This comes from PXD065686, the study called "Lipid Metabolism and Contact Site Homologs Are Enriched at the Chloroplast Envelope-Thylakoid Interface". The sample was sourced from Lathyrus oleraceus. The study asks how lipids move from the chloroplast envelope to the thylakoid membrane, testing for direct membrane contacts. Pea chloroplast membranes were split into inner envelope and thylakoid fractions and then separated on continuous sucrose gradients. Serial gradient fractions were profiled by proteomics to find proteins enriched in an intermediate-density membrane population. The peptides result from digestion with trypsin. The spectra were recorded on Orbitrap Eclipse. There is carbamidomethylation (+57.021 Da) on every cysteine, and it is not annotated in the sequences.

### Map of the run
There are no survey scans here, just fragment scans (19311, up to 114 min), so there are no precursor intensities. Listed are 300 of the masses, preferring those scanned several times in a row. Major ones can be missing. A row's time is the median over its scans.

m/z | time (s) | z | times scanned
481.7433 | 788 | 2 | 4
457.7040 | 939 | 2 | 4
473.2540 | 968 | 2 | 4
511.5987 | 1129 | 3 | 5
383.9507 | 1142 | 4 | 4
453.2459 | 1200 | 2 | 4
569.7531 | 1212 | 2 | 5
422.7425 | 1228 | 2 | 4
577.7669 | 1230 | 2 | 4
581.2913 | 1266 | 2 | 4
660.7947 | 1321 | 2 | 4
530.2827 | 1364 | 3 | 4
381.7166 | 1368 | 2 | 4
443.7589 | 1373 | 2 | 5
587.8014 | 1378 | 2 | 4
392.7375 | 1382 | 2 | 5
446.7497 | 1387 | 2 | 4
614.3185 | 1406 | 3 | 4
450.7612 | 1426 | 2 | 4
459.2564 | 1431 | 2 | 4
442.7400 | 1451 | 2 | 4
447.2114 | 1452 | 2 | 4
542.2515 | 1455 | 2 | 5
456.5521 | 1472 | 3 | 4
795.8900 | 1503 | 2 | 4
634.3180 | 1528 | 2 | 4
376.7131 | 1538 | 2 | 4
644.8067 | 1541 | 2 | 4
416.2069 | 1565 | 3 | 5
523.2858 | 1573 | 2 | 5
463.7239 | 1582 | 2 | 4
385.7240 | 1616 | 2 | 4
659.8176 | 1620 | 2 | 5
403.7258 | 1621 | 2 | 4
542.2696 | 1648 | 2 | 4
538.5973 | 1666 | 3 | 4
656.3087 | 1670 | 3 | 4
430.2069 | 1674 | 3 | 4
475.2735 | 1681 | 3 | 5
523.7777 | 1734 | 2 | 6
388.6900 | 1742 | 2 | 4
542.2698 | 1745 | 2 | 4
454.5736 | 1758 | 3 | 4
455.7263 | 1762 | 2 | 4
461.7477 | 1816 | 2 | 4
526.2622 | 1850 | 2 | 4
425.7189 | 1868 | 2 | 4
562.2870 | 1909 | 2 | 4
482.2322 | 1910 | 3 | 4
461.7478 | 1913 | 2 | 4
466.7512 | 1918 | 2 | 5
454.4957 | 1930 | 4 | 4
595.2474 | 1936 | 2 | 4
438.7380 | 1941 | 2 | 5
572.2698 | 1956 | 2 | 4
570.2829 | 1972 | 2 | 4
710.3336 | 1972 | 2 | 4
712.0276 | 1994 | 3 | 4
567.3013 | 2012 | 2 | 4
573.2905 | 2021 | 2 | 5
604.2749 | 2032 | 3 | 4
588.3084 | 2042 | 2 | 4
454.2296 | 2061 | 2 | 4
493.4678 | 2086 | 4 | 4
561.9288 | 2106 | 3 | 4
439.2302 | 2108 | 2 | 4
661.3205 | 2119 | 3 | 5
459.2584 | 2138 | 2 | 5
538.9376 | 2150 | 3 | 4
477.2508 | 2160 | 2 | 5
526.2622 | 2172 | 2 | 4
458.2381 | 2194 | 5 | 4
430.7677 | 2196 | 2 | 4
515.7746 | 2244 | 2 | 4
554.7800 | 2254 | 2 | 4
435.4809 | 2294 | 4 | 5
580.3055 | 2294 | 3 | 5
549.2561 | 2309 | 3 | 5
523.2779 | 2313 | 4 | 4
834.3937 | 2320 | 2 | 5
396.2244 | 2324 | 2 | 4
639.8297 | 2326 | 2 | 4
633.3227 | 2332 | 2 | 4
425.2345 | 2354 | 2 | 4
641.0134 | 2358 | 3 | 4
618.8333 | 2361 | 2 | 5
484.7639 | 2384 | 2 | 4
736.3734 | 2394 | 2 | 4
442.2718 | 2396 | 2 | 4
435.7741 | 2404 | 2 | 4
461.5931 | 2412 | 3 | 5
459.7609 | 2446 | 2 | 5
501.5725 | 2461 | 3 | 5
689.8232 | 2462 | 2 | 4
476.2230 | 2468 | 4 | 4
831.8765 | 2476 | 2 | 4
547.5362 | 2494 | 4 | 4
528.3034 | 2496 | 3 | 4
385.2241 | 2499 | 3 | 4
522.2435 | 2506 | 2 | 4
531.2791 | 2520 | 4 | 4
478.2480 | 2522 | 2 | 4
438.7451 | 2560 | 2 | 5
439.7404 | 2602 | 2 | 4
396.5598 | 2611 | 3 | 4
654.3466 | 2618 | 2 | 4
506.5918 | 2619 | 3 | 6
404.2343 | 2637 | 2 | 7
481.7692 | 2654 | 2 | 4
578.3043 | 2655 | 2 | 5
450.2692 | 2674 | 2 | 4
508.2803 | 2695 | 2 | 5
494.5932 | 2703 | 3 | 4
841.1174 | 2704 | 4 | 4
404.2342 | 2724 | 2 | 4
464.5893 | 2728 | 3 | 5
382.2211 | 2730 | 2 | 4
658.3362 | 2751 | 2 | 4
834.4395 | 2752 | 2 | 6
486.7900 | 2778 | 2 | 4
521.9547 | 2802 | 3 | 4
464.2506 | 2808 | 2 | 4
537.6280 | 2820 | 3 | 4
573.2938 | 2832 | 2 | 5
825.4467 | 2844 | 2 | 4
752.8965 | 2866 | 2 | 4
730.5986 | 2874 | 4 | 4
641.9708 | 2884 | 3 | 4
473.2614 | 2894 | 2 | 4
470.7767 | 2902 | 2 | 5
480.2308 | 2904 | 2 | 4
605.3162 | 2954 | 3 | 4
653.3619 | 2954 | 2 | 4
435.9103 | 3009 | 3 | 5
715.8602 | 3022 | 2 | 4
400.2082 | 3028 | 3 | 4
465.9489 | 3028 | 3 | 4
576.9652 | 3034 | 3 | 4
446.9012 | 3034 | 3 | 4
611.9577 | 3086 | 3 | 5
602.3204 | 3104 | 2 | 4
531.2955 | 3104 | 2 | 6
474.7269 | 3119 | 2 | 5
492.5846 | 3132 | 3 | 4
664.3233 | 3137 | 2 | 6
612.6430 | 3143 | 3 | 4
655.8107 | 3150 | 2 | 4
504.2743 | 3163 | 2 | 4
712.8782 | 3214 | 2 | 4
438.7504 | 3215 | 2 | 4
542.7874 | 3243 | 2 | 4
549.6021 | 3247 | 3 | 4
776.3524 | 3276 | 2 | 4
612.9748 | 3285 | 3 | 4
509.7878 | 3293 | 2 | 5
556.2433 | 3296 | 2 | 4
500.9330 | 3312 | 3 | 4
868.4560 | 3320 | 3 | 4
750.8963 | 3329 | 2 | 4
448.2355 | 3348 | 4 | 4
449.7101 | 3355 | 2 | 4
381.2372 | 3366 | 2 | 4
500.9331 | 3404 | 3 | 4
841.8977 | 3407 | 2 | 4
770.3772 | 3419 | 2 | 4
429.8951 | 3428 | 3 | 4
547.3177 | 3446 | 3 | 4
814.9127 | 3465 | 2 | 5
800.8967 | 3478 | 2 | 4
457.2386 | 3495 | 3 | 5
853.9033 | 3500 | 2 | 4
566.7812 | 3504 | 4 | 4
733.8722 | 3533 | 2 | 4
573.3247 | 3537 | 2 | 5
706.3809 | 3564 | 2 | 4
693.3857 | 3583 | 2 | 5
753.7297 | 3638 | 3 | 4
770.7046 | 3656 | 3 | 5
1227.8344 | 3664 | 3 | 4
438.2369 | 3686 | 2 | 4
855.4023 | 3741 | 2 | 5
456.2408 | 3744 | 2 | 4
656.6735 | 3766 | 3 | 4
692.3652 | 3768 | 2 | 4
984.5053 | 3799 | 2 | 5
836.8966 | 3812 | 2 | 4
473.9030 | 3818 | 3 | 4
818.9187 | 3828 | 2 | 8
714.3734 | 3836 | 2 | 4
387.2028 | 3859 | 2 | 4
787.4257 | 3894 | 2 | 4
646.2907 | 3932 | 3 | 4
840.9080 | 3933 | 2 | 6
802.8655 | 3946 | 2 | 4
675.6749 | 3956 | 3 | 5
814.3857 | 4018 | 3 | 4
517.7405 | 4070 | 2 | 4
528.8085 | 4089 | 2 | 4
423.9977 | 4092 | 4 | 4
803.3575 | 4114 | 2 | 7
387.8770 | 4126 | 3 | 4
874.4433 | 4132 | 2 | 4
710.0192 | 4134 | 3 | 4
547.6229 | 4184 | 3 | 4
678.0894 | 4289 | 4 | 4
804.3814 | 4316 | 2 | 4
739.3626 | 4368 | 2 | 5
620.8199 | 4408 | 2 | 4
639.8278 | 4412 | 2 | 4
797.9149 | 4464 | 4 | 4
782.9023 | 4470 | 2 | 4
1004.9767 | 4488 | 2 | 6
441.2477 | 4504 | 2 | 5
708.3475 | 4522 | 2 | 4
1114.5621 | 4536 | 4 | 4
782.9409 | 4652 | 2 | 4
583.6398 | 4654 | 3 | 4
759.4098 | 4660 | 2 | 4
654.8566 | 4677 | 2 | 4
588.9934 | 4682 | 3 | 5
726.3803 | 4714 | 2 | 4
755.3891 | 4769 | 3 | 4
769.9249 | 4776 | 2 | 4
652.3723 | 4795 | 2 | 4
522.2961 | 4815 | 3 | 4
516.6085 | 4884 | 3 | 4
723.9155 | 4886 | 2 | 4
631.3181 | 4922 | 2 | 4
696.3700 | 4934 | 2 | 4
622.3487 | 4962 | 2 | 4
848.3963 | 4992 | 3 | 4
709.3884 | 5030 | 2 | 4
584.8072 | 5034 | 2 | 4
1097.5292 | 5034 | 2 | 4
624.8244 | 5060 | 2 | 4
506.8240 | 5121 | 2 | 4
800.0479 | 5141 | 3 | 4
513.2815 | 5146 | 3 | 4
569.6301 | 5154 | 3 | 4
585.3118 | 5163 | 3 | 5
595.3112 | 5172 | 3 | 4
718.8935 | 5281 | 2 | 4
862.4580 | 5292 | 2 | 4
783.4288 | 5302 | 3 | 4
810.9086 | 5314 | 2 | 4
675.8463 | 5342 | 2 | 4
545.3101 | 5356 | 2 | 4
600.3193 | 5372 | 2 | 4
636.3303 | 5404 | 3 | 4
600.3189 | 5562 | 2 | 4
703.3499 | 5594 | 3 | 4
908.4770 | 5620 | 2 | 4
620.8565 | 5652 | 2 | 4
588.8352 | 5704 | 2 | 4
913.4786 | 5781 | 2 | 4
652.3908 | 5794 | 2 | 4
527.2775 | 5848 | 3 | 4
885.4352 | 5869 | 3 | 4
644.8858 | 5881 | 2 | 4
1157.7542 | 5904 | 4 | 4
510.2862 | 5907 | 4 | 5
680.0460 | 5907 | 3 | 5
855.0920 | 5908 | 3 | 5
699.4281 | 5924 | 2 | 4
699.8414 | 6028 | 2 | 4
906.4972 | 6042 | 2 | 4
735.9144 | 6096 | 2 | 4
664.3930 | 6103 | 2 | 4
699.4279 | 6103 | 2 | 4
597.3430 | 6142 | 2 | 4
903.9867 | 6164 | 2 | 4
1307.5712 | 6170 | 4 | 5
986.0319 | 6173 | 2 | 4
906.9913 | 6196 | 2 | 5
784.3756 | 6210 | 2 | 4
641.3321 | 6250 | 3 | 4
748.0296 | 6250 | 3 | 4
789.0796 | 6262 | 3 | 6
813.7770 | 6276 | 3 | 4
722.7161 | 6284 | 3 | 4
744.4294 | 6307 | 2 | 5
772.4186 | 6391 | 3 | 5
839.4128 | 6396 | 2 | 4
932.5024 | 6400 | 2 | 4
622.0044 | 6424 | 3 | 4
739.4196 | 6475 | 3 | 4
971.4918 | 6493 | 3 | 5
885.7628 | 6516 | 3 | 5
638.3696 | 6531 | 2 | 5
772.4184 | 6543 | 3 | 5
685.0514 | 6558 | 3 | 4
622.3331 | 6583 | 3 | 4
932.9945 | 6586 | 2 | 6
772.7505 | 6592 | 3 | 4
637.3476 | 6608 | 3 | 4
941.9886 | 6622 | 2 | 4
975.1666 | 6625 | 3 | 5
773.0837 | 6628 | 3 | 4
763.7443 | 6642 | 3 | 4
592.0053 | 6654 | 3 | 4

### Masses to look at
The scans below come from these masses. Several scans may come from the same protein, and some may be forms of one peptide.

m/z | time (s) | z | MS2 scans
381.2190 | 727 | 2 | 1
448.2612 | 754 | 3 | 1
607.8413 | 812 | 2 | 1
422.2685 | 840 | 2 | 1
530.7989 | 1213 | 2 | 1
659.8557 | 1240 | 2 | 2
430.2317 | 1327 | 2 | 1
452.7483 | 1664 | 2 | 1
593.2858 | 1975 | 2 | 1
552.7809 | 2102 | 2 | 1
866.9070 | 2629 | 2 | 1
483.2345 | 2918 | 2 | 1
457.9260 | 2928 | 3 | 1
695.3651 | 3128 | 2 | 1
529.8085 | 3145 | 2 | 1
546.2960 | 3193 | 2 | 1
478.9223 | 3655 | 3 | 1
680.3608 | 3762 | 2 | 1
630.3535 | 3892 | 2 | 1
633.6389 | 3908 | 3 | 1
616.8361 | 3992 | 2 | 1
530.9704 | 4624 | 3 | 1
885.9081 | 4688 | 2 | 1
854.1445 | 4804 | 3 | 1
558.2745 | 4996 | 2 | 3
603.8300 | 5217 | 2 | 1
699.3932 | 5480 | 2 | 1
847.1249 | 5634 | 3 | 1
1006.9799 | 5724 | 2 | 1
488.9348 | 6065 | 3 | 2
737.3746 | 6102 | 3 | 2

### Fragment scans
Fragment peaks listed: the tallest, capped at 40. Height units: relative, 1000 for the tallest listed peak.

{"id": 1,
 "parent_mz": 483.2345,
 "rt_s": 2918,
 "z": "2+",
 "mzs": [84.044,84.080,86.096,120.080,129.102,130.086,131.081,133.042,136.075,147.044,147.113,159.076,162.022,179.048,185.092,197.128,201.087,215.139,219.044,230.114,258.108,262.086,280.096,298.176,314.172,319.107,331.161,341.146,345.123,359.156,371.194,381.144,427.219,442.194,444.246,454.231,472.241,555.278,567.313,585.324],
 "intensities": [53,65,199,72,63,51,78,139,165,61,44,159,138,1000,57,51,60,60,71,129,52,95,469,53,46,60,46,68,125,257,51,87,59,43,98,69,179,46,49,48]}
Fragment ions: 84.044 is immonium E-H2O; 86.096 is immonium L/I; 131.081 is a2; 133.042 is immonium C(cam); 159.076 is b2; 179.048 is y1; 197.128 is internal LT-H2O; 201.087 is internal AE; 215.139 is internal LT; 230.114 is b3; 258.108 is internal GAE; 262.086 is y2-H2O; 280.096 is y2; 314.172 is internal AEI; 331.161 is a4; 341.146 is b4-H2O; 359.156 is b4; 371.194 is internal GAEI; 381.144 is y3; 444.246 is a5; 454.231 is b5-H2O; 472.241 is b5; 567.313 is b6-H2O; 585.324 is b6
First choice: TGAEILTTC
Confidence in the match: confident
Protein: Methionine aminopeptidase (KIW84_022871, A0A9D5B5R8)

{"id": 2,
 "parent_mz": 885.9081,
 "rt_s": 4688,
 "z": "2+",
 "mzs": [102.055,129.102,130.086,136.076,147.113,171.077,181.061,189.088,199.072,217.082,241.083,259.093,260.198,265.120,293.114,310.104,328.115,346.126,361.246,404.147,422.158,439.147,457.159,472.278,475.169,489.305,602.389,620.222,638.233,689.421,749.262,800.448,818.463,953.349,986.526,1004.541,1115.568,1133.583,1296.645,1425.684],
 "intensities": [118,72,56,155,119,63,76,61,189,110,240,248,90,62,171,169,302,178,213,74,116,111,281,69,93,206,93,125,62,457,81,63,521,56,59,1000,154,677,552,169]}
Fragment ions: 102.055 is a1; 129.102 is y1-H2O; 130.086 is y1-NH3; 136.076 is immonium Y; 147.113 is y1; 189.088 is a2; 199.072 is b2-H2O; 217.082 is b2; 241.083 is internal EE-H2O; 259.093 is internal EE; 260.198 is y2; 265.120 is internal EY-CO; 293.114 is internal EY; 328.115 is b3-H2O; 346.126 is b3; 361.246 is y3; 404.147 is internal EEY-H2O; 422.158 is internal EEY; 457.159 is b4-H2O; 472.278 is y4-NH3; 475.169 is b4; 489.305 is y4; 602.389 is y5; 620.222 is b5-H2O; 638.233 is b5; 689.421 is y6; 749.262 is b6-H2O; 800.448 is y7-H2O; 818.463 is y7; 953.349 is b7; 986.526 is y8-H2O; 1004.541 is y8; 1115.568 is y9-H2O; 1133.583 is y9; 1296.645 is y10; 1425.684 is y11
First choice: ESEEYEWESLQTLK
Confidence in the match: confident
Protein: Protein TIC110, chloroplastic (KIW84_021671, A0A9D5B4A8)

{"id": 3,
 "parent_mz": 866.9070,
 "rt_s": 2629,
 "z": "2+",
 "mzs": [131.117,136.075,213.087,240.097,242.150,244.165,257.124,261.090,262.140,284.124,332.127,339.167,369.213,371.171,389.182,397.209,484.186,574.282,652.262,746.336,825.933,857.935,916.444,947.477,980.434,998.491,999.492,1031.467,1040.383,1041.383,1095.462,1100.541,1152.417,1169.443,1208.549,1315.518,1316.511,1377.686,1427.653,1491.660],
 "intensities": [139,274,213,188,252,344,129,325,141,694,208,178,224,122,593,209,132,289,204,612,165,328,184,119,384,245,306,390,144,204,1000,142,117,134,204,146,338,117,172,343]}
Fragment ions: 242.150 is b2; 262.140 is y2; 284.124 is internal PDA; 397.209 is internal PDAI; 652.262 is y5; 746.336 is y14++; 916.444 is y9-CH4SO; 980.434 is y9; 1031.467 is y10-CH4SO; 1095.462 is y10; 1208.549 is y11; 1491.660 is y14
First choice: LQPDAIN[Deamidated]GTAVNM[Oxidation]EDK
Confidence in the match: probable
Protein: Carotene epsilon-monooxygenase, chloroplastic (KIW84_062084, A0A9D5A5C6)

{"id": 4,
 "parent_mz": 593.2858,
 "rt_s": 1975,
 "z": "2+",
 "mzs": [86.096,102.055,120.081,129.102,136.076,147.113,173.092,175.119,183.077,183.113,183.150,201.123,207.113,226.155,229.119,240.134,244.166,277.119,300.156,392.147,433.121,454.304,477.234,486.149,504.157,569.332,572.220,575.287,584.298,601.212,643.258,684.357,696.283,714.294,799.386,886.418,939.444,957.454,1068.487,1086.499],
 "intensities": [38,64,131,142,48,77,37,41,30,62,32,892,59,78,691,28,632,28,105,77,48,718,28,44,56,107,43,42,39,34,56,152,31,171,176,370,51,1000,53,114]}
Fragment ions: 86.096 is immonium L/I; 102.055 is immonium E; 129.102 is y1-H2O; 147.113 is y1; 201.123 is a2; 226.155 is y2-H2O; 229.119 is b2; 244.166 is y2; 300.156 is b3; 433.121 is internal SDDD; 454.304 is y4; 569.332 is y5; 684.357 is y6; 799.386 is y7; 886.418 is y8; 939.444 is y9-H2O; 957.454 is y9; 1068.487 is y10-H2O; 1086.499 is y10
First choice: VEASDDDPLPK
Confidence in the match: confident
Protein: Altered inheritance of mitochondria protein 32 (KIW84_035263, A0A9D4Y389)

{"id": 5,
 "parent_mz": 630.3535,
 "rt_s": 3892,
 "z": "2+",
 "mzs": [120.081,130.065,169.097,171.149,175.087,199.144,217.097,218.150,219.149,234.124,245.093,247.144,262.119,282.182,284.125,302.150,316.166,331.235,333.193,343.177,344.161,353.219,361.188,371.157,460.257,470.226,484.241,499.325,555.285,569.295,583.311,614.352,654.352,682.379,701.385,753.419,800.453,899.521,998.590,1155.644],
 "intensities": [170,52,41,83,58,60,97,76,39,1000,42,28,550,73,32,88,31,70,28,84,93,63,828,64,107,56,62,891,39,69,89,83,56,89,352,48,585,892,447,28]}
Fragment ions: 120.081 is immonium F; 169.097 is internal PA; 171.149 is internal VV-CO; 199.144 is internal VV; 218.150 is y2; 219.149 is internal FV-CO; 234.124 is a2; 245.093 is b2-NH3; 247.144 is internal FV; 262.119 is b2; 282.182 is internal PAI; 284.125 is internal DPA; 331.235 is y3; 333.193 is a3; 343.177 is b3-H2O; 344.161 is b3-NH3; 353.219 is internal PAIA; 361.188 is b3; 371.157 is internal SDPA; 460.257 is b4; 499.325 is y5; 614.352 is y6; 701.385 is y7; 800.453 is y8; 899.521 is y9; 998.590 is y10
First choice: NFVVVSDPAIAK
Confidence in the match: confident
Protein: Carotene epsilon-monooxygenase, chloroplastic (KIW84_062084, A0A9D5A5C6)

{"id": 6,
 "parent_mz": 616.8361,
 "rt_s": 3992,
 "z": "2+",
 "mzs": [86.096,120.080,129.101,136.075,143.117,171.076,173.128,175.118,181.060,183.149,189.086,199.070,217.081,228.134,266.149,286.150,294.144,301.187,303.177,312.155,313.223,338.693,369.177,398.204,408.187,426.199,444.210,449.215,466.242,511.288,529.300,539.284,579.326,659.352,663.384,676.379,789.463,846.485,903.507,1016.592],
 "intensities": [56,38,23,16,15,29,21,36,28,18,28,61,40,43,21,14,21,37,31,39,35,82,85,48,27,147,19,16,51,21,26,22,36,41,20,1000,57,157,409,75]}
Fragment ions: 86.096 is immonium L/I; 136.075 is immonium Y; 175.118 is y1; 189.086 is a2; 199.070 is b2-H2O; 217.081 is b2; 228.134 is internal LGG; 286.150 is y2-NH3; 303.177 is y2; 312.155 is b3-H2O; 338.693 is y5++; 369.177 is b4-H2O; 426.199 is b5-H2O; 444.210 is b5; 449.215 is y3-NH3; 466.242 is y3; 539.284 is b6-H2O; 579.326 is y4; 659.352 is y5-NH3; 676.379 is y5; 789.463 is y6; 846.485 is y7; 903.507 is y8; 1016.592 is y9
First choice: ESLGGLPLYQR
Confidence in the match: confident
Protein: Cytochrome b-c1 complex subunit 7 (KIW84_060807, A0A9D4W0N2)

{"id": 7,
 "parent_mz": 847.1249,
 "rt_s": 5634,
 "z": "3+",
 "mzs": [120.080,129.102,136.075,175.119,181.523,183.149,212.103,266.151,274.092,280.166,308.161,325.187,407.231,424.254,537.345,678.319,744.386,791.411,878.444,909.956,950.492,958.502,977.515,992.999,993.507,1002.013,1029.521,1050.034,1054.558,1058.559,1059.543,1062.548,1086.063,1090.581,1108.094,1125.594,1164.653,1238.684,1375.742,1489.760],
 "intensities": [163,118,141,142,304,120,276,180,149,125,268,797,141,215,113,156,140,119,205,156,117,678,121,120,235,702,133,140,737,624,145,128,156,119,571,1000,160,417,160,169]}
Fragment ions: 136.075 is immonium Y; 175.119 is y1; 212.103 is b2; 308.161 is b3-NH3; 325.187 is b3; 407.231 is b4-NH3; 424.254 is b4; 537.345 is b5; 678.319 is internal PSLENH; 958.502 is y16++; 992.999 is y17-H2O++; 993.507 is y17-NH3++; 1002.013 is y17++; 1050.034 is y18-NH3++; 1054.558 is y8; 1058.559 is y18++; 1108.094 is y19++; 1125.594 is y9; 1164.653 is y20++; 1238.684 is y10; 1375.742 is y11; 1489.760 is y12
First choice: NPIVLSPSLENHIAPTYELLYR
Confidence in the match: confident
Protein: mTERF protein (KIW84_014278, A0A9D5BMN8)

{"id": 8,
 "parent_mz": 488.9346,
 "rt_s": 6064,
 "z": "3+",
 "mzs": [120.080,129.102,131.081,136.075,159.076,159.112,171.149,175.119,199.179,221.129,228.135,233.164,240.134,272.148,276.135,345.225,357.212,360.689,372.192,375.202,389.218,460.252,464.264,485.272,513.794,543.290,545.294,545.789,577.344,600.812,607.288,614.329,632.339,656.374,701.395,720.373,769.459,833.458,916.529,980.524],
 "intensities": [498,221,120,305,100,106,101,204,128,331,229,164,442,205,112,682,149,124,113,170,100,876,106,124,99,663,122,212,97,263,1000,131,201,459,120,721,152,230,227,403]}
Fragment ions: 120.080 is immonium F; 131.081 is a2; 159.076 is b2; 175.119 is y1; 228.135 is internal VQ; 240.134 is b3-H2O; 276.135 is internal QF; 345.225 is y3; 357.212 is b4; 360.689 is y6++; 375.202 is internal VQF; 389.218 is internal QFL; 460.252 is y4; 485.272 is b5; 543.290 is y5-CH4SO; 607.288 is y5; 614.329 is b6-H2O; 632.339 is b6; 656.374 is y6-CH4SO; 720.373 is y6; 769.459 is y7-CH4SO; 833.458 is y7; 916.529 is y8-CH4SO; 980.524 is y8
First choice: ASVVQFLLM[Oxidation]N[Deamidated]GLR
Confidence in the match: confident
Protein: mTERF protein (KIW84_014278, A0A9D5BMN8)

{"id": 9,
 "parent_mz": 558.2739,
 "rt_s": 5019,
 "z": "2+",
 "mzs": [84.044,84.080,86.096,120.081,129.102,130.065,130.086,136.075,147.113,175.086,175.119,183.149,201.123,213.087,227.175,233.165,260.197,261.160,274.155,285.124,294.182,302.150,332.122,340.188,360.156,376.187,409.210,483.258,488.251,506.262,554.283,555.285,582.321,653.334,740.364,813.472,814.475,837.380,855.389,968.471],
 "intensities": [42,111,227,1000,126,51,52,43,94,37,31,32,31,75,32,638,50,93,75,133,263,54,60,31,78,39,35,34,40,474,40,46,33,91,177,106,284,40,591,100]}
Fragment ions: 84.080 is immonium K-NH3; 86.096 is immonium L/I; 120.081 is immonium F; 129.102 is y1-H2O; 130.086 is y1-NH3; 147.113 is y1; 213.087 is internal PD; 233.165 is a2; 261.160 is b2; 294.182 is y2; 360.156 is internal FPD; 376.187 is b3; 409.210 is y3; 488.251 is y4-H2O; 506.262 is y4; 653.334 is y5; 740.364 is y6; 837.380 is y7-H2O; 855.389 is y7; 968.471 is y8
First choice: FLDSFPDFK
Confidence in the match: confident
Protein: Uncharacterized protein (KIW84_054176, A0A9D5AHZ8)

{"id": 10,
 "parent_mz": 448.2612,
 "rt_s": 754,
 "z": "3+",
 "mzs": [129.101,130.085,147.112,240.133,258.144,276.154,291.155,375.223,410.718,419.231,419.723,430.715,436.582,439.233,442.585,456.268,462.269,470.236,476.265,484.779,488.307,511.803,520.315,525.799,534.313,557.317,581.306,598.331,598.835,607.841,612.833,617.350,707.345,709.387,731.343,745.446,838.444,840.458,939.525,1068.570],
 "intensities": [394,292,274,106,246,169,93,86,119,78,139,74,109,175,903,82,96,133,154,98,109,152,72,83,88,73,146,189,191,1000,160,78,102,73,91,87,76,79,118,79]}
Fragment ions: 129.101 is y1-H2O; 130.085 is y1-NH3; 147.112 is y1; 258.144 is y2-H2O; 276.154 is y2; 291.155 is b5-NH3++; 375.223 is y3; 419.231 is b7-H2O++; 419.723 is b7-NH3++; 442.585 is parent-NH3+++; 470.236 is internal TRPD; 476.265 is b8-NH3++; 484.779 is b8++; 488.307 is y4; 525.799 is b9-NH3++; 534.313 is b9++; 557.317 is y9++; 581.306 is b5-NH3; 598.331 is b5; 598.835 is b10++; 607.841 is y10++; 617.350 is y5; 745.446 is y6; 838.444 is b7-NH3
First choice: KTRPDKELVEK
Confidence in the match: confident
Protein: Protein TIC110, chloroplastic (KIW84_021671, A0A9D5B4A8)

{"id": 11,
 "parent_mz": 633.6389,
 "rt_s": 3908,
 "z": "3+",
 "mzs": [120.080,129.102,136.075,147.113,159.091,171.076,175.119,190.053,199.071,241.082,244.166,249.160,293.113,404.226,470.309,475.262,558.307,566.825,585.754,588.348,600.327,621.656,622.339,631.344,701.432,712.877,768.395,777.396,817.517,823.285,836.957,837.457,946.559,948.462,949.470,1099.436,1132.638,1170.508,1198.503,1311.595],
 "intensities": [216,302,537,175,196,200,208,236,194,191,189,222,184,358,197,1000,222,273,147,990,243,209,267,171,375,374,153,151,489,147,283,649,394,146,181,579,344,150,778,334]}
Relative to scan 2, the neutral mass is about 128.09 Da heavier. Recurring here: that scan's y1. Shifted by that mass: that scan's y6 to 817.517 (y7 here), y7 to 946.559 (y8 here), y8 to 1132.638 (y9 here).
Fragment ions: 129.102 is y1-H2O; 136.075 is immonium Y; 147.113 is y1; 159.091 is immonium W; 199.071 is b2-H2O; 558.307 is y9-NH3++; 566.825 is y9++; 622.339 is y10-H2O++; 631.344 is y10++; 712.877 is y11++; 768.395 is y12-H2O++; 777.396 is y12++; 817.517 is y7; 946.559 is y8; 1132.638 is y9
First choice: ESEEYEWESLQTLKK
Confidence in the match: confident
Protein: Protein TIC110, chloroplastic (KIW84_021671, A0A9D5B4A8)
Looks chimeric with: YLEDHPGGDDVILAATGR [z=3] - 175.119 is y1; 404.226 is y4; 475.262 is y5; 588.348 is y6; 701.432 is y7; 1099.436 is b10; 1198.503 is b11; 1311.595 is b12

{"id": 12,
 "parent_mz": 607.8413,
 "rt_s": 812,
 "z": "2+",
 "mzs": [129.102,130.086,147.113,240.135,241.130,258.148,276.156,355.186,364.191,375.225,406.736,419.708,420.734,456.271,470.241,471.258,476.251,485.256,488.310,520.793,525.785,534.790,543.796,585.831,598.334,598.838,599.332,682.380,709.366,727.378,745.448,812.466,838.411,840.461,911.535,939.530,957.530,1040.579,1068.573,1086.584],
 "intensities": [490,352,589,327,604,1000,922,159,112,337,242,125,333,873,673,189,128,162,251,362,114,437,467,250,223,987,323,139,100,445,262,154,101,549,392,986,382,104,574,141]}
Relative to scan 10, the neutral mass is about 128.09 Da lighter. Shared peaks include that scan's y1, y2, y3, y4 and y6. Shifted by that mass, divided by the ion's charge: scan 10's b5 to 470.241 (b4 here), b8++ to 420.734 (b7++ here), b10++ to 534.790 (b9++ here).
Fragment ions: 129.102 is y1-H2O; 130.086 is y1-NH3; 147.113 is y1; 241.130 is b2-NH3; 258.148 is y2-H2O; 276.156 is y2; 355.186 is b6-H2O++; 364.191 is b6++; 375.225 is y3; 420.734 is b7++; 470.241 is b4; 488.310 is y4; 525.785 is b9-H2O++; 534.790 is b9++; 598.334 is b5; 598.838 is parent-H2O++; 599.332 is parent-NH3++; 682.380 is internal PDKELV; 709.366 is b6-H2O; 727.378 is b6; 745.448 is y6; 812.466 is a7; 840.461 is b7; 911.535 is a8; 939.530 is b8; 957.530 is y8; 1040.579 is a9; 1068.573 is b9
First choice: TRPDKELVEK
Confidence in the match: confident
Protein: Protein TIC110, chloroplastic (KIW84_021671, A0A9D5B4A8)

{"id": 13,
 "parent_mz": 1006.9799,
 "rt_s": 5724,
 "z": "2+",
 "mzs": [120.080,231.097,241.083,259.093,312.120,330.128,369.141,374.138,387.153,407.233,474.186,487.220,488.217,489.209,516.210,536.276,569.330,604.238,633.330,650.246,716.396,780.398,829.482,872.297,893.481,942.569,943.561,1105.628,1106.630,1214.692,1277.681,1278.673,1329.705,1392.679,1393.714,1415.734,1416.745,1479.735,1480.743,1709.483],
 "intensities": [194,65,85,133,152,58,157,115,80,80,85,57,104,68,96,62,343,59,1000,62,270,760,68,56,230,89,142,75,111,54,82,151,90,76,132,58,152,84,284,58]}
Fragment ions: 120.080 is immonium F; 231.097 is a2; 241.083 is b2-H2O; 259.093 is b2; 312.120 is b3-H2O; 330.128 is b3; 369.141 is b4-H2O; 374.138 is internal PEM[Oxidation]; 387.153 is b4; 407.233 is y3; 487.220 is internal PEM[Oxidation]I; 516.210 is b5-H2O; 536.276 is y4; 569.330 is y5-CH4SO; 633.330 is y5; 716.396 is y6-CH4SO; 780.398 is y6; 829.482 is y7-CH4SO; 893.481 is y7; 942.569 is y8-CH4SO; 1105.628 is y9; 1277.681 is y11; 1479.735 is y13
First choice: EEAGFSDGDVLIFPEM[Oxidation]IK
Confidence in the match: confident
Protein: Altered inheritance of mitochondria protein 32 (KIW84_035263, A0A9D4Y389)

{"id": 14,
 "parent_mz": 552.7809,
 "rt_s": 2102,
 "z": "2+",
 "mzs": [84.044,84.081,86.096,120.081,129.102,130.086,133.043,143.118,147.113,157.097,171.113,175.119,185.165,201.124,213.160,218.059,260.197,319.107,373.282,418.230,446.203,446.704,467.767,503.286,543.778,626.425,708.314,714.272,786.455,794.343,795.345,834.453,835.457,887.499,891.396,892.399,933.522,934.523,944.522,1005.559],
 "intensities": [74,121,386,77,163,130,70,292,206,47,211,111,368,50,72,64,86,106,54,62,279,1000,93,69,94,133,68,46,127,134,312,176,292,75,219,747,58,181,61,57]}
Fragment ions: 84.081 is immonium K-NH3; 86.096 is immonium L/I; 129.102 is y1-H2O; 130.086 is y1-NH3; 133.043 is a1; 147.113 is y1; 218.059 is b2; 260.197 is y2; 319.107 is b3; 373.282 is y3; 543.778 is parent-H2O++; 626.425 is y6; 714.272 is b7-H2O; 786.455 is y7; 887.499 is y8; 944.522 is y9
First choice: CGTCGPVLIK
Confidence in the match: confident
Protein: Altered inheritance of mitochondria protein 32 (KIW84_035263, A0A9D4Y389)

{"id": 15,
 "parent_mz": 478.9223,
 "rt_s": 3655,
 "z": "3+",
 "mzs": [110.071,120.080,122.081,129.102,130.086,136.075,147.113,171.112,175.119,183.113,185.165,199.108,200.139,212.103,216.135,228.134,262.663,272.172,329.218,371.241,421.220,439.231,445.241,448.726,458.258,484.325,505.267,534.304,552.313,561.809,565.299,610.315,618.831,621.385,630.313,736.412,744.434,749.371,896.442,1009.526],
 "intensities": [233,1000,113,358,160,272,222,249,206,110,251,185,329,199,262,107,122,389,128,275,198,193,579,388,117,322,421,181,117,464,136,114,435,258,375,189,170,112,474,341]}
Fragment ions: 110.071 is immonium H; 171.112 is a2; 175.119 is y1; 199.108 is b2; 200.139 is internal NL-CO; 212.103 is internal PN; 228.134 is internal NL; 272.172 is y2; 371.241 is y3; 445.241 is y11+++; 448.726 is y7++; 484.325 is y4; 505.267 is y8++; 561.809 is y9++; 610.315 is y10-NH3++; 618.831 is y10++; 621.385 is y5; 736.412 is y6; 896.442 is y7; 1009.526 is y8
First choice: TPNLLCDHLVPR
Confidence in the match: confident
Protein: mTERF protein (KIW84_014278, A0A9D5BMN8)

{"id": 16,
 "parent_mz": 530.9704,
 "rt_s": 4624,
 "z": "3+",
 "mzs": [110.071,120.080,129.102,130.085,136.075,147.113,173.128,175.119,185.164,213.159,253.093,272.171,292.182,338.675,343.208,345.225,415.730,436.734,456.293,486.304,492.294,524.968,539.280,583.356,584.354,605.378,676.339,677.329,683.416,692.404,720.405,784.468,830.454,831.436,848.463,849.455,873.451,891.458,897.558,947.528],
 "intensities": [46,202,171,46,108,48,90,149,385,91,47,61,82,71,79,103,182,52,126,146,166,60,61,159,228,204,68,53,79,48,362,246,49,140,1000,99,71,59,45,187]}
Fragment ions: 110.071 is immonium H; 175.119 is y1; 272.171 is y2; 338.675 is b6-H2O++; 343.208 is y3; 456.293 is y4; 524.968 is parent-H2O+++; 539.280 is b5-H2O; 584.354 is y5; 676.339 is b6-H2O; 677.329 is b6-NH3; 683.416 is y6; 784.468 is y7; 891.458 is b8-NH3; 897.558 is y8
First choice: QSLIDHITVQLAPR
Confidence in the match: confident
Protein: Inactive ATP-dependent zinc metalloprotease FTSHI 2 (KIW84_058165, A0A9D5APW6)

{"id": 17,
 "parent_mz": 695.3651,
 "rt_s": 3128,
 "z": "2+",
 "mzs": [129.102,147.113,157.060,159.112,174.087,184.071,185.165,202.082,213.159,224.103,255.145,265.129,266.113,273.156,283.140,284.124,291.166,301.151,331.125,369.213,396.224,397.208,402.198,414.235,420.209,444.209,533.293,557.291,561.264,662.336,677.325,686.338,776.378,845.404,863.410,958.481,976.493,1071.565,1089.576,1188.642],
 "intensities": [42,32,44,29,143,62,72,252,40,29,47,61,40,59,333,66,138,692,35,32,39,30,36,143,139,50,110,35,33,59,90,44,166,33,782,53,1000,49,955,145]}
Fragment ions: 129.102 is y1-H2O; 147.113 is y1; 174.087 is a2; 184.071 is b2-H2O; 185.165 is internal VI-CO; 202.082 is b2; 213.159 is internal VI; 273.156 is a3; 283.140 is b3-H2O; 284.124 is b3-NH3; 291.166 is y3; 301.151 is b3; 331.125 is internal SNE; 396.224 is b4-H2O; 397.208 is b4-NH3; 402.198 is y4-H2O; 414.235 is b4; 420.209 is y4; 444.209 is internal LSNE; 533.293 is y5; 662.336 is y6; 776.378 is y7; 845.404 is y8-H2O; 863.410 is y8; 958.481 is y9-H2O; 976.493 is y9; 1071.565 is y10-H2O; 1089.576 is y10; 1188.642 is y11
First choice: NSVILSNELEGSK
Confidence in the match: confident
Protein: MAR-binding filament-like protein 1-1 (KIW84_074473, A0A9D4ZZZ5)

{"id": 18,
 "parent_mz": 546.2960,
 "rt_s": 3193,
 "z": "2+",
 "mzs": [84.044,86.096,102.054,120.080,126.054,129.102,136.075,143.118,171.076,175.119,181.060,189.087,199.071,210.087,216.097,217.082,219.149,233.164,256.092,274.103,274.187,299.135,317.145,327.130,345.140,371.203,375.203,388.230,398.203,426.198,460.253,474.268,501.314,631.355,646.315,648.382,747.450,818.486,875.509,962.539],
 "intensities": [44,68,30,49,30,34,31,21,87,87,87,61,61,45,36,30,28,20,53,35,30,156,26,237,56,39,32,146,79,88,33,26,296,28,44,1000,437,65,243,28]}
Fragment ions: 84.044 is immonium E-H2O; 86.096 is immonium L/I; 102.054 is a1; 120.080 is immonium F; 175.119 is y1; 189.087 is a2; 199.071 is b2-H2O; 216.097 is internal SGA; 217.082 is b2; 256.092 is b3-H2O; 274.103 is b3; 274.187 is y2; 317.145 is a4; 327.130 is b4-H2O; 345.140 is b4; 371.203 is y3-NH3; 375.203 is internal FIN; 388.230 is y3; 426.198 is b5-H2O; 474.268 is internal VFIN; 501.314 is y4; 631.355 is y5-NH3; 648.382 is y5; 747.450 is y6; 818.486 is y7; 875.509 is y8; 962.539 is y9
First choice: ESGAVFINVR
Confidence in the match: confident
Protein: AAA+ ATPase domain-containing protein (KIW84_052307, A0A9D4WPY2)

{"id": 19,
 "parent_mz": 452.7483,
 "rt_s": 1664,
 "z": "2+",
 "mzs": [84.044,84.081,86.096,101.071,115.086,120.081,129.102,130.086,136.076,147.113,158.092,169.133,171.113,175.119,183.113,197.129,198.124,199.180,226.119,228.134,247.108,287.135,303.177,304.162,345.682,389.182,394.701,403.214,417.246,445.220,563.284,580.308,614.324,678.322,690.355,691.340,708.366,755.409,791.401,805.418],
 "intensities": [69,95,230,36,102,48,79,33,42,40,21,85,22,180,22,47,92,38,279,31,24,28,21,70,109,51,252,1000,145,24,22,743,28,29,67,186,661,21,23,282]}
Fragment ions: 84.044 is immonium E-H2O; 86.096 is immonium L/I; 101.071 is immonium Q; 136.076 is immonium Y; 158.092 is y1-NH3; 169.133 is a2; 175.119 is y1; 197.129 is b2; 198.124 is internal PQ-CO; 226.119 is internal PQ; 287.135 is y2-NH3; 304.162 is y2; 345.682 is y5-H2O++; 389.182 is internal PQY; 394.701 is y6-NH3++; 403.214 is y6++; 417.246 is y3; 563.284 is y4-NH3; 580.308 is y4; 690.355 is y5-H2O; 691.340 is y5-NH3; 708.366 is y5; 805.418 is y6
First choice: VPQYLER
Confidence in the match: confident
Protein: Inactive ATP-dependent zinc metalloprotease FTSHI 2 (KIW84_058165, A0A9D5APW6)

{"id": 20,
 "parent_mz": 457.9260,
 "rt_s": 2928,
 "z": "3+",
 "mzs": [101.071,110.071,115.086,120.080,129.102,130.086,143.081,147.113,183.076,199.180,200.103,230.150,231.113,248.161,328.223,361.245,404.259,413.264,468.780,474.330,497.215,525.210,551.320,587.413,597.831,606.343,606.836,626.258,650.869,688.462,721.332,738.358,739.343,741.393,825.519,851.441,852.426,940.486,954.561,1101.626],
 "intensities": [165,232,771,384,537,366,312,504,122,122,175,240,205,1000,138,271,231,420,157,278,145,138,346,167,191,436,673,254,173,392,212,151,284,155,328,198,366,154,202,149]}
Fragment ions: 101.071 is immonium Q; 110.071 is immonium H; 115.086 is a2; 120.080 is immonium F; 129.102 is y1-H2O; 130.086 is y1-NH3; 143.081 is b2; 147.113 is y1; 200.103 is internal AQ; 230.150 is y2-H2O; 248.161 is y2; 328.223 is internal TIL; 361.245 is y3; 404.259 is y7-H2O++; 413.264 is y7++; 468.780 is y8-H2O++; 474.330 is y4; 551.320 is y9++; 587.413 is y5; 606.343 is y10-H2O++; 606.836 is y10-NH3++; 650.869 is y11++; 688.462 is y6; 825.519 is y7; 954.561 is y8; 1101.626 is y9
First choice: AAQFEHTILITK
Confidence in the match: confident
Protein: Methionine aminopeptidase (KIW84_022871, A0A9D5B5R8)

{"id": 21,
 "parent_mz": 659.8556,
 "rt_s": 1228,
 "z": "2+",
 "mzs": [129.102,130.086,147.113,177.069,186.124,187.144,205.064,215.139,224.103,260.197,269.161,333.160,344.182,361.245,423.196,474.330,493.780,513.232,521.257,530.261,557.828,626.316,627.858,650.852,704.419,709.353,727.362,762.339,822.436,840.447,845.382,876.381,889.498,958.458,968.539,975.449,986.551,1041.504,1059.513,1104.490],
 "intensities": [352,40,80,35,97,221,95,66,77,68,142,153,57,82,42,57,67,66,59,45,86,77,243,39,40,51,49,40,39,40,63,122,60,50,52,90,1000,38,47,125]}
Fragment ions: 129.102 is y1-H2O; 130.086 is y1-NH3; 147.113 is y1; 177.069 is a2; 186.124 is internal GK; 205.064 is b2; 260.197 is y2; 269.161 is b3-CH4SO; 333.160 is b3; 361.245 is y3; 423.196 is b8++; 474.330 is y4; 493.780 is y9++; 513.232 is internal PGQTE; 521.257 is b10-H2O++; 530.261 is b10++; 557.828 is y10++; 626.316 is internal PGQTEI; 627.858 is parent-CH4SO++; 650.852 is parent-H2O++; 704.419 is y6; 845.382 is b8; 889.498 is y8; 958.458 is b9; 968.539 is y9-H2O; 986.551 is y9; 1041.504 is b10-H2O; 1059.513 is b10
First choice: M[Oxidation]GKPGQTEITLK
Confidence in the match: confident
Protein: Protein TIC110, chloroplastic (KIW84_021671, A0A9D5B4A8)
Looks chimeric with: TIEVNNTDAEGR [z=2] - 215.139 is b2; 344.182 is b3; 762.339 is y7; 876.381 is y8; 975.449 is y9; 1104.490 is y10

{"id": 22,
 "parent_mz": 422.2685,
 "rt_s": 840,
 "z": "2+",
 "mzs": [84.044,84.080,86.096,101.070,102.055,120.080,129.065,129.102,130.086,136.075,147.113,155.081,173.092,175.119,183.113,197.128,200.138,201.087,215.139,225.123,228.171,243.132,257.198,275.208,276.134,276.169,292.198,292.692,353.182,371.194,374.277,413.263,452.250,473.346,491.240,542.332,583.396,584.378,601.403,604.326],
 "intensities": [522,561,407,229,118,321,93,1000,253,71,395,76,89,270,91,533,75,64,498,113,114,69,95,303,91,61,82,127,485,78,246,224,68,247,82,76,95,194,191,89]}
Fragment ions: 84.044 is immonium E-H2O; 84.080 is immonium K-NH3; 86.096 is immonium L/I; 101.070 is immonium Q; 102.055 is a1; 129.102 is y1-H2O; 130.086 is y1-NH3; 147.113 is y1; 215.139 is a2; 225.123 is b2-H2O; 228.171 is internal VK; 243.132 is b2; 257.198 is y2-H2O; 275.208 is y2; 292.692 is y5-NH3++; 353.182 is b3-H2O; 371.194 is b3; 374.277 is y3; 413.263 is parent-H2O++; 452.250 is b4-H2O; 473.346 is y4; 584.378 is y5-NH3; 601.403 is y5
First choice: ELQVVKK
Confidence in the match: confident
Protein: Methionine aminopeptidase (KIW84_022871, A0A9D5B5R8)

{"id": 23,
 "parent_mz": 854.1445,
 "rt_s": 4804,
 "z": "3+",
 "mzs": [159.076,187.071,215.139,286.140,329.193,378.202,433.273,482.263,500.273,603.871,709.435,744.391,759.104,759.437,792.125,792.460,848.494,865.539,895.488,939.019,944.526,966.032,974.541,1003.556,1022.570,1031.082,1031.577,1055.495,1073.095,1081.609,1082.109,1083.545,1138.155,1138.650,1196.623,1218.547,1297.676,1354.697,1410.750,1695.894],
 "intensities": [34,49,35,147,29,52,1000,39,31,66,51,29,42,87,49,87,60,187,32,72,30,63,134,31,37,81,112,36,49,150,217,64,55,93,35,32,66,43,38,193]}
Fragment ions: 159.076 is a2; 187.071 is b2; 215.139 is internal IT; 286.140 is b3; 329.193 is y3; 433.273 is y8++; 482.263 is b5-H2O; 500.273 is b5; 603.871 is y11++; 759.104 is y21+++; 759.437 is y21+++ isotope; 792.125 is y22+++; 792.460 is y22+++ isotope; 865.539 is y8; 939.019 is y17++; 966.032 is y18-NH3++; 974.541 is y18++; 1022.570 is y19-NH3++; 1031.082 is y19++; 1031.577 is y19++ isotope; 1073.095 is y20-NH3++; 1081.609 is y20++; 1082.109 is y20++ isotope; 1138.155 is y21++; 1138.650 is y21++ isotope; 1354.697 is b13; 1695.894 is b16
First choice: GEVITIASTNRPDILDPALVRPGR
Confidence in the match: probable
Protein: Inactive ATP-dependent zinc metalloprotease FTSHI 2 (KIW84_058165, A0A9D5APW6)

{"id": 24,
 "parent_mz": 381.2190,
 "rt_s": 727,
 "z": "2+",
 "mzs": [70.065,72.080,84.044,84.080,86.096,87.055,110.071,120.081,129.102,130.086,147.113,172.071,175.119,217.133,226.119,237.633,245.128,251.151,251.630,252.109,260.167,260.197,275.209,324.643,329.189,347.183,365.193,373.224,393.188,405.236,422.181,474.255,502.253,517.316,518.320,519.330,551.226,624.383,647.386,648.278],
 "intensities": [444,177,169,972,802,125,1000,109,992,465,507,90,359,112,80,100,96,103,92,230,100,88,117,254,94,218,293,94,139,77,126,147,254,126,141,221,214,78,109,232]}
Fragment ions: 70.065 is immonium P; 84.080 is immonium K-NH3; 87.055 is a1; 120.081 is immonium F; 129.102 is y1-H2O; 130.086 is y1-NH3; 147.113 is y1; 172.071 is b2; 226.119 is internal GAP; 260.167 is y4++; 275.209 is y2; 373.224 is internal PFK; 519.330 is y4; 647.386 is y6
First choice: NGAPFKK
Confidence in the match: confident
Protein: Methionine aminopeptidase (KIW84_022871, A0A9D5B5R8)

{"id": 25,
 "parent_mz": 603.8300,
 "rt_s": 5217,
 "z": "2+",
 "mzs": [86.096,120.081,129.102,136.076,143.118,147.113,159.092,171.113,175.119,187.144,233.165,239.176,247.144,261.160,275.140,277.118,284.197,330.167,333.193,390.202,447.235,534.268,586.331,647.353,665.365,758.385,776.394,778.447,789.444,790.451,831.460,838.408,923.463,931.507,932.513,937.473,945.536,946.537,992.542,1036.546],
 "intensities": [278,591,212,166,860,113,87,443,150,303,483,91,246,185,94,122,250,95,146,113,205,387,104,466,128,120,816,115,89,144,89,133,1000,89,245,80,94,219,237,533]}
Fragment ions: 86.096 is immonium L/I; 120.081 is immonium F; 129.102 is y1-H2O; 143.118 is a2; 147.113 is y1; 159.092 is immonium W; 171.113 is b2; 233.165 is internal LF-CO; 261.160 is internal LF; 277.118 is internal FE; 284.197 is b3; 330.167 is internal ELS; 333.193 is y2; 390.202 is internal LFE; 447.235 is y3; 534.268 is y4; 647.353 is y5; 758.385 is y6-H2O; 776.394 is y6; 923.463 is y7; 1036.546 is y8
First choice: AVLFELSNWK
Confidence in the match: confident
Protein: Embryo defective (KIW84_075213, A0A9D4VT54)

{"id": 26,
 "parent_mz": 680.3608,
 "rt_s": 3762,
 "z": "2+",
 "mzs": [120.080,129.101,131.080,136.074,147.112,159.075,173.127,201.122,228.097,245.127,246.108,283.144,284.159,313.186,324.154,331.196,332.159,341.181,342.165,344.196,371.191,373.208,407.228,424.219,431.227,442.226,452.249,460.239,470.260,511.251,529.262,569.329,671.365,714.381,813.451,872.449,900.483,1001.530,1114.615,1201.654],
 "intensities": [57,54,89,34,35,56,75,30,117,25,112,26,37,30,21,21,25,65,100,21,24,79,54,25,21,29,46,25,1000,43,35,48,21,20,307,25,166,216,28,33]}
Fragment ions: 120.080 is immonium F; 129.101 is y1-H2O; 131.080 is a2; 147.112 is y1; 159.075 is b2; 173.127 is internal SL-CO; 201.122 is internal SL; 228.097 is b3-H2O; 245.127 is internal PF; 246.108 is b3; 324.154 is internal PPE; 332.159 is internal SPF; 341.181 is b4-H2O; 344.196 is internal PFV; 373.208 is y3; 407.228 is y7++; 431.227 is internal SPFV; 442.226 is b5-H2O; 452.249 is y4-H2O; 460.239 is b5; 470.260 is y4; 529.262 is b6-H2O; 569.329 is y5; 813.451 is y7; 872.449 is b9-H2O; 900.483 is y8; 1001.530 is y9; 1114.615 is y10; 1201.654 is y11
First choice: SASLTSPFVPPEK
Confidence in the match: confident
Protein: mTERF protein (KIW84_014278, A0A9D5BMN8)

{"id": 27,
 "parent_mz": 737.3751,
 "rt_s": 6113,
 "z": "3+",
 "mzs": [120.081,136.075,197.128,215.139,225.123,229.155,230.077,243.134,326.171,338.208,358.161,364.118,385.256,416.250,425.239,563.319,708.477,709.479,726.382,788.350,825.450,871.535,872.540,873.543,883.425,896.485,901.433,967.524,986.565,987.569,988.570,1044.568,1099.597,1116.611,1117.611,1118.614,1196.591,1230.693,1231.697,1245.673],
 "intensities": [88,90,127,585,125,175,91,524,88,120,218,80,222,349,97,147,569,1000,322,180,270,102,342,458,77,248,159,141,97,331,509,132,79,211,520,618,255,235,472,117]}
Fragment ions: no ion series assigned
First choice: none found

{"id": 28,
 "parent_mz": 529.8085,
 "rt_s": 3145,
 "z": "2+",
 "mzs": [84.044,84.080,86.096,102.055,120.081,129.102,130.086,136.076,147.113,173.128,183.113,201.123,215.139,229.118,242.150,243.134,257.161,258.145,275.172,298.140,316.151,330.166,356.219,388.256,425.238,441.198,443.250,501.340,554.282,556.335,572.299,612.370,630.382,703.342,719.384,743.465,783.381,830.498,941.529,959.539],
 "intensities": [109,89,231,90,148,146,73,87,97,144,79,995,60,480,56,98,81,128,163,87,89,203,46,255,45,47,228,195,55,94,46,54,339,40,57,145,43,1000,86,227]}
Fragment ions: 84.044 is immonium E-H2O; 84.080 is immonium K-NH3; 86.096 is immonium L/I; 102.055 is immonium E; 129.102 is y1-H2O; 130.086 is y1-NH3; 147.113 is y1; 201.123 is a2; 215.139 is internal IE-CO; 229.118 is b2; 242.150 is internal LQ; 243.134 is internal IE; 257.161 is y2-H2O; 258.145 is y2-NH3; 275.172 is y2; 298.140 is b3-H2O; 316.151 is b3; 330.166 is internal ESI; 356.219 is internal IEI; 388.256 is y3; 443.250 is internal SIEI; 501.340 is y4; 612.370 is y5-H2O; 630.382 is y5; 743.465 is y6; 830.498 is y7; 941.529 is y8-H2O; 959.539 is y8
First choice: VESIEILQK
Confidence in the match: confident
Protein: MAR-binding filament-like protein 1-1 (KIW84_074473, A0A9D4ZZZ5)

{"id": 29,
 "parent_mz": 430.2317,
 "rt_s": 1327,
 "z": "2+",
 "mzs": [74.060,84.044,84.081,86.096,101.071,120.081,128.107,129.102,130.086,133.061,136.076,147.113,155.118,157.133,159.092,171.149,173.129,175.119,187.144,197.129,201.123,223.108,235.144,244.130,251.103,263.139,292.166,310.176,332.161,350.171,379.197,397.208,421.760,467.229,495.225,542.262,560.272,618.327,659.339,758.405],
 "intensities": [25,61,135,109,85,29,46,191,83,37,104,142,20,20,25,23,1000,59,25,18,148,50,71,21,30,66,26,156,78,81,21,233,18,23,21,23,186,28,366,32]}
Fragment ions: 74.060 is a1; 84.081 is immonium K-NH3; 129.102 is y1-H2O; 130.086 is y1-NH3; 136.076 is immonium Y; 147.113 is y1; 173.129 is a2; 201.123 is b2; 223.108 is internal YS-CO; 235.144 is internal VY-CO; 251.103 is internal YS; 263.139 is internal VY; 292.166 is y2-H2O; 310.176 is y2; 332.161 is internal VYS-H2O; 350.171 is internal VYS; 379.197 is y3-H2O; 397.208 is y3; 542.262 is y4-H2O; 560.272 is y4; 659.339 is y5; 758.405 is y6
First choice: TVVYSYK
Confidence in the match: confident
Protein: Inactive ATP-dependent zinc metalloprotease FTSHI 2 (KIW84_058165, A0A9D5APW6)

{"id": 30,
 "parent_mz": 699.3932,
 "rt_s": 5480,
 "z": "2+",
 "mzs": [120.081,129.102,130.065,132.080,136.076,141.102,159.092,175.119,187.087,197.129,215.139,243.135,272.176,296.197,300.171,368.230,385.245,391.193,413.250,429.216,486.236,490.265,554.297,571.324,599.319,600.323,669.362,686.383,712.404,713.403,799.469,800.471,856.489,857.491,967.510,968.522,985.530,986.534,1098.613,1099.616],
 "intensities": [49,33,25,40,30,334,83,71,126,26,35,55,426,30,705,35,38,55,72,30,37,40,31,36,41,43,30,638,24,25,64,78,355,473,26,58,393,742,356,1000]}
Fragment ions: 159.092 is immonium W; 175.119 is y1; 197.129 is internal PV; 215.139 is internal IE-CO; 243.135 is internal IE; 272.176 is a2; 296.197 is internal PVV; 300.171 is b2; 391.193 is y3; 429.216 is internal WIE; 486.236 is internal WIEG; 490.265 is y4; 571.324 is y5-H2O; 599.319 is b5; 669.362 is y6-NH3; 686.383 is y6; 712.404 is b6; 799.469 is y7; 856.489 is y8; 985.530 is y9; 1098.613 is y10
First choice: LWIEGLPVVSER
Confidence in the match: confident
Protein: Inactive ATP-dependent zinc metalloprotease FTSHI 2 (KIW84_058165, A0A9D5APW6)

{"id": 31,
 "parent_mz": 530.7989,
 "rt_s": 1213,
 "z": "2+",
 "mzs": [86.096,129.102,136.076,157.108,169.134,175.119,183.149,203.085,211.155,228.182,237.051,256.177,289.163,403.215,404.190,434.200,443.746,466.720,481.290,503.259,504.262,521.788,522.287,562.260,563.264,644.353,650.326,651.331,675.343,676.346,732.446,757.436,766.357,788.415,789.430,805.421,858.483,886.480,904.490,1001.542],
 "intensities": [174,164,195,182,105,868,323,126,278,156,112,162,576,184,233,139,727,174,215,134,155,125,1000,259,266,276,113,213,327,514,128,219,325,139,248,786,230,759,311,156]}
Relative to scan 19, the neutral mass is about 156.10 Da heavier. Recurring here: scan 19's y1, y6 and y6++.
Fragment ions: 86.096 is immonium L/I; 136.076 is immonium Y; 157.108 is y1-H2O; 175.119 is y1; 228.182 is a2; 256.177 is b2; 403.215 is y6++; 443.746 is b7++; 481.290 is b4; 522.287 is parent-NH3++; 644.353 is b5; 757.436 is b6; 805.421 is y6; 858.483 is a7; 886.480 is b7; 904.490 is y7
First choice: RVPQYLER
Confidence in the match: confident
Protein: Inactive ATP-dependent zinc metalloprotease FTSHI 2 (KIW84_058165, A0A9D5APW6)

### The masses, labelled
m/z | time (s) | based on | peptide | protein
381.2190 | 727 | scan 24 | NGAPFKK | Methionine aminopeptidase (A0A9D5B5R8)
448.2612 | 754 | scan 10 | KTRPDKELVEK | Protein TIC110, chloroplastic (A0A9D5B4A8)
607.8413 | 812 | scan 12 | TRPDKELVEK | Protein TIC110, chloroplastic (A0A9D5B4A8)
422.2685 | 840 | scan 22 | ELQVVKK | Methionine aminopeptidase (A0A9D5B5R8)
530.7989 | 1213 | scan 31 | RVPQYLER | Inactive ATP-dependent zinc metalloprotease FTSHI 2 (A0A9D5APW6)
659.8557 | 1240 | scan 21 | M[Oxidation]GKPGQTEITLK | Protein TIC110, chloroplastic (A0A9D5B4A8)
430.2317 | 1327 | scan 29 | TVVYSYK | Inactive ATP-dependent zinc metalloprotease FTSHI 2 (A0A9D5APW6)
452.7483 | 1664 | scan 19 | VPQYLER | Inactive ATP-dependent zinc metalloprotease FTSHI 2 (A0A9D5APW6)
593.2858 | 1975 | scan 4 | VEASDDDPLPK | Altered inheritance of mitochondria protein 32 (A0A9D4Y389)
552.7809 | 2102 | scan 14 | CGTCGPVLIK | Altered inheritance of mitochondria protein 32 (A0A9D4Y389)
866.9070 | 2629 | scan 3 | LQPDAIN[Deamidated]GTAVNM[Oxidation]EDK | Carotene epsilon-monooxygenase, chloroplastic (A0A9D5A5C6)
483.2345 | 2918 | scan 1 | TGAEILTTC | Methionine aminopeptidase (A0A9D5B5R8)
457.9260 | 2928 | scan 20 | AAQFEHTILITK | Methionine aminopeptidase (A0A9D5B5R8)
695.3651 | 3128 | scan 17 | NSVILSNELEGSK | MAR-binding filament-like protein 1-1 (A0A9D4ZZZ5)
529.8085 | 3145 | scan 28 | VESIEILQK | MAR-binding filament-like protein 1-1 (A0A9D4ZZZ5)
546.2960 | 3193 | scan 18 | ESGAVFINVR | AAA+ ATPase domain-containing protein (A0A9D4WPY2)
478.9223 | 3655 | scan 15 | TPNLLCDHLVPR | mTERF protein (A0A9D5BMN8)
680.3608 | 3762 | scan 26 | SASLTSPFVPPEK | mTERF protein (A0A9D5BMN8)
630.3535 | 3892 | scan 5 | NFVVVSDPAIAK | Carotene epsilon-monooxygenase, chloroplastic (A0A9D5A5C6)
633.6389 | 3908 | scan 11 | ESEEYEWESLQTLKK | Protein TIC110, chloroplastic (A0A9D5B4A8)
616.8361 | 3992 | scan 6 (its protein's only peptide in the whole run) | ESLGGLPLYQR | Cytochrome b-c1 complex subunit 7 (A0A9D4W0N2) (rests on one peptide)
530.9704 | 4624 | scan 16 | QSLIDHITVQLAPR | Inactive ATP-dependent zinc metalloprotease FTSHI 2 (A0A9D5APW6)
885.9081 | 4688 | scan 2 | ESEEYEWESLQTLK | Protein TIC110, chloroplastic (A0A9D5B4A8)
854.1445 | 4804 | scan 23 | GEVITIASTNRPDILDPALVRPGR | Inactive ATP-dependent zinc metalloprotease FTSHI 2 (A0A9D5APW6)
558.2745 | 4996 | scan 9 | FLDSFPDFK | Uncharacterized protein (A0A9D5AHZ8)
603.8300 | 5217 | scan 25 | AVLFELSNWK | Embryo defective (A0A9D4VT54)
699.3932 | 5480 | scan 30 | LWIEGLPVVSER | Inactive ATP-dependent zinc metalloprotease FTSHI 2 (A0A9D5APW6)
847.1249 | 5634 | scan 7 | NPIVLSPSLENHIAPTYELLYR | mTERF protein (A0A9D5BMN8)
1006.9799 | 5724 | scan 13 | EEAGFSDGDVLIFPEM[Oxidation]IK | Altered inheritance of mitochondria protein 32 (A0A9D4Y389)
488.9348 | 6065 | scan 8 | ASVVQFLLM[Oxidation]N[Deamidated]GLR | mTERF protein (A0A9D5BMN8)
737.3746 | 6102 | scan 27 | unassigned | -

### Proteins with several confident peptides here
- Scans 1, 20, 22 and 24: 4 peptides of Methionine aminopeptidase (KIW84_022871, A0A9D5B5R8). These scans cover residues 73-79, 256-262 and 335-355 of its 355 residues.
- Scans 2, 10, 11, 12 and 21: 5 peptides of Protein TIC110, chloroplastic (KIW84_021671, A0A9D5B4A8). These scans cover residues 656-692 of its 996 residues.
- Scans 3 and 5: 2 peptides of Carotene epsilon-monooxygenase, chloroplastic (KIW84_062084, A0A9D5A5C6). These scans cover residues 118-129 and 198-213 of its 418 residues.
- Scans 4, 13 and 14: 3 peptides of Altered inheritance of mitochondria protein 32 (KIW84_035263, A0A9D4Y389). These scans cover residues 47-57, 83-100 and 148-157 of its 344 residues.
- Scans 7, 8, 15 and 26: 4 peptides of mTERF protein (KIW84_014278, A0A9D5BMN8). These scans cover residues 132-153, 168-179, 318-330 and 333-345 of its 382 residues.
- Scans 16, 19, 23, 29, 30 and 31: 6 peptides of Inactive ATP-dependent zinc metalloprotease FTSHI 2 (KIW84_058165, A0A9D5APW6). These scans cover residues 111-122, 332-338, 411-418, 562-585 and 736-749 of its 888 residues.
- Scans 17 and 28: 2 peptides of MAR-binding filament-like protein 1-1 (KIW84_074473, A0A9D4ZZZ5). These scans cover residues 357-365 and 703-715 of its 829 residues.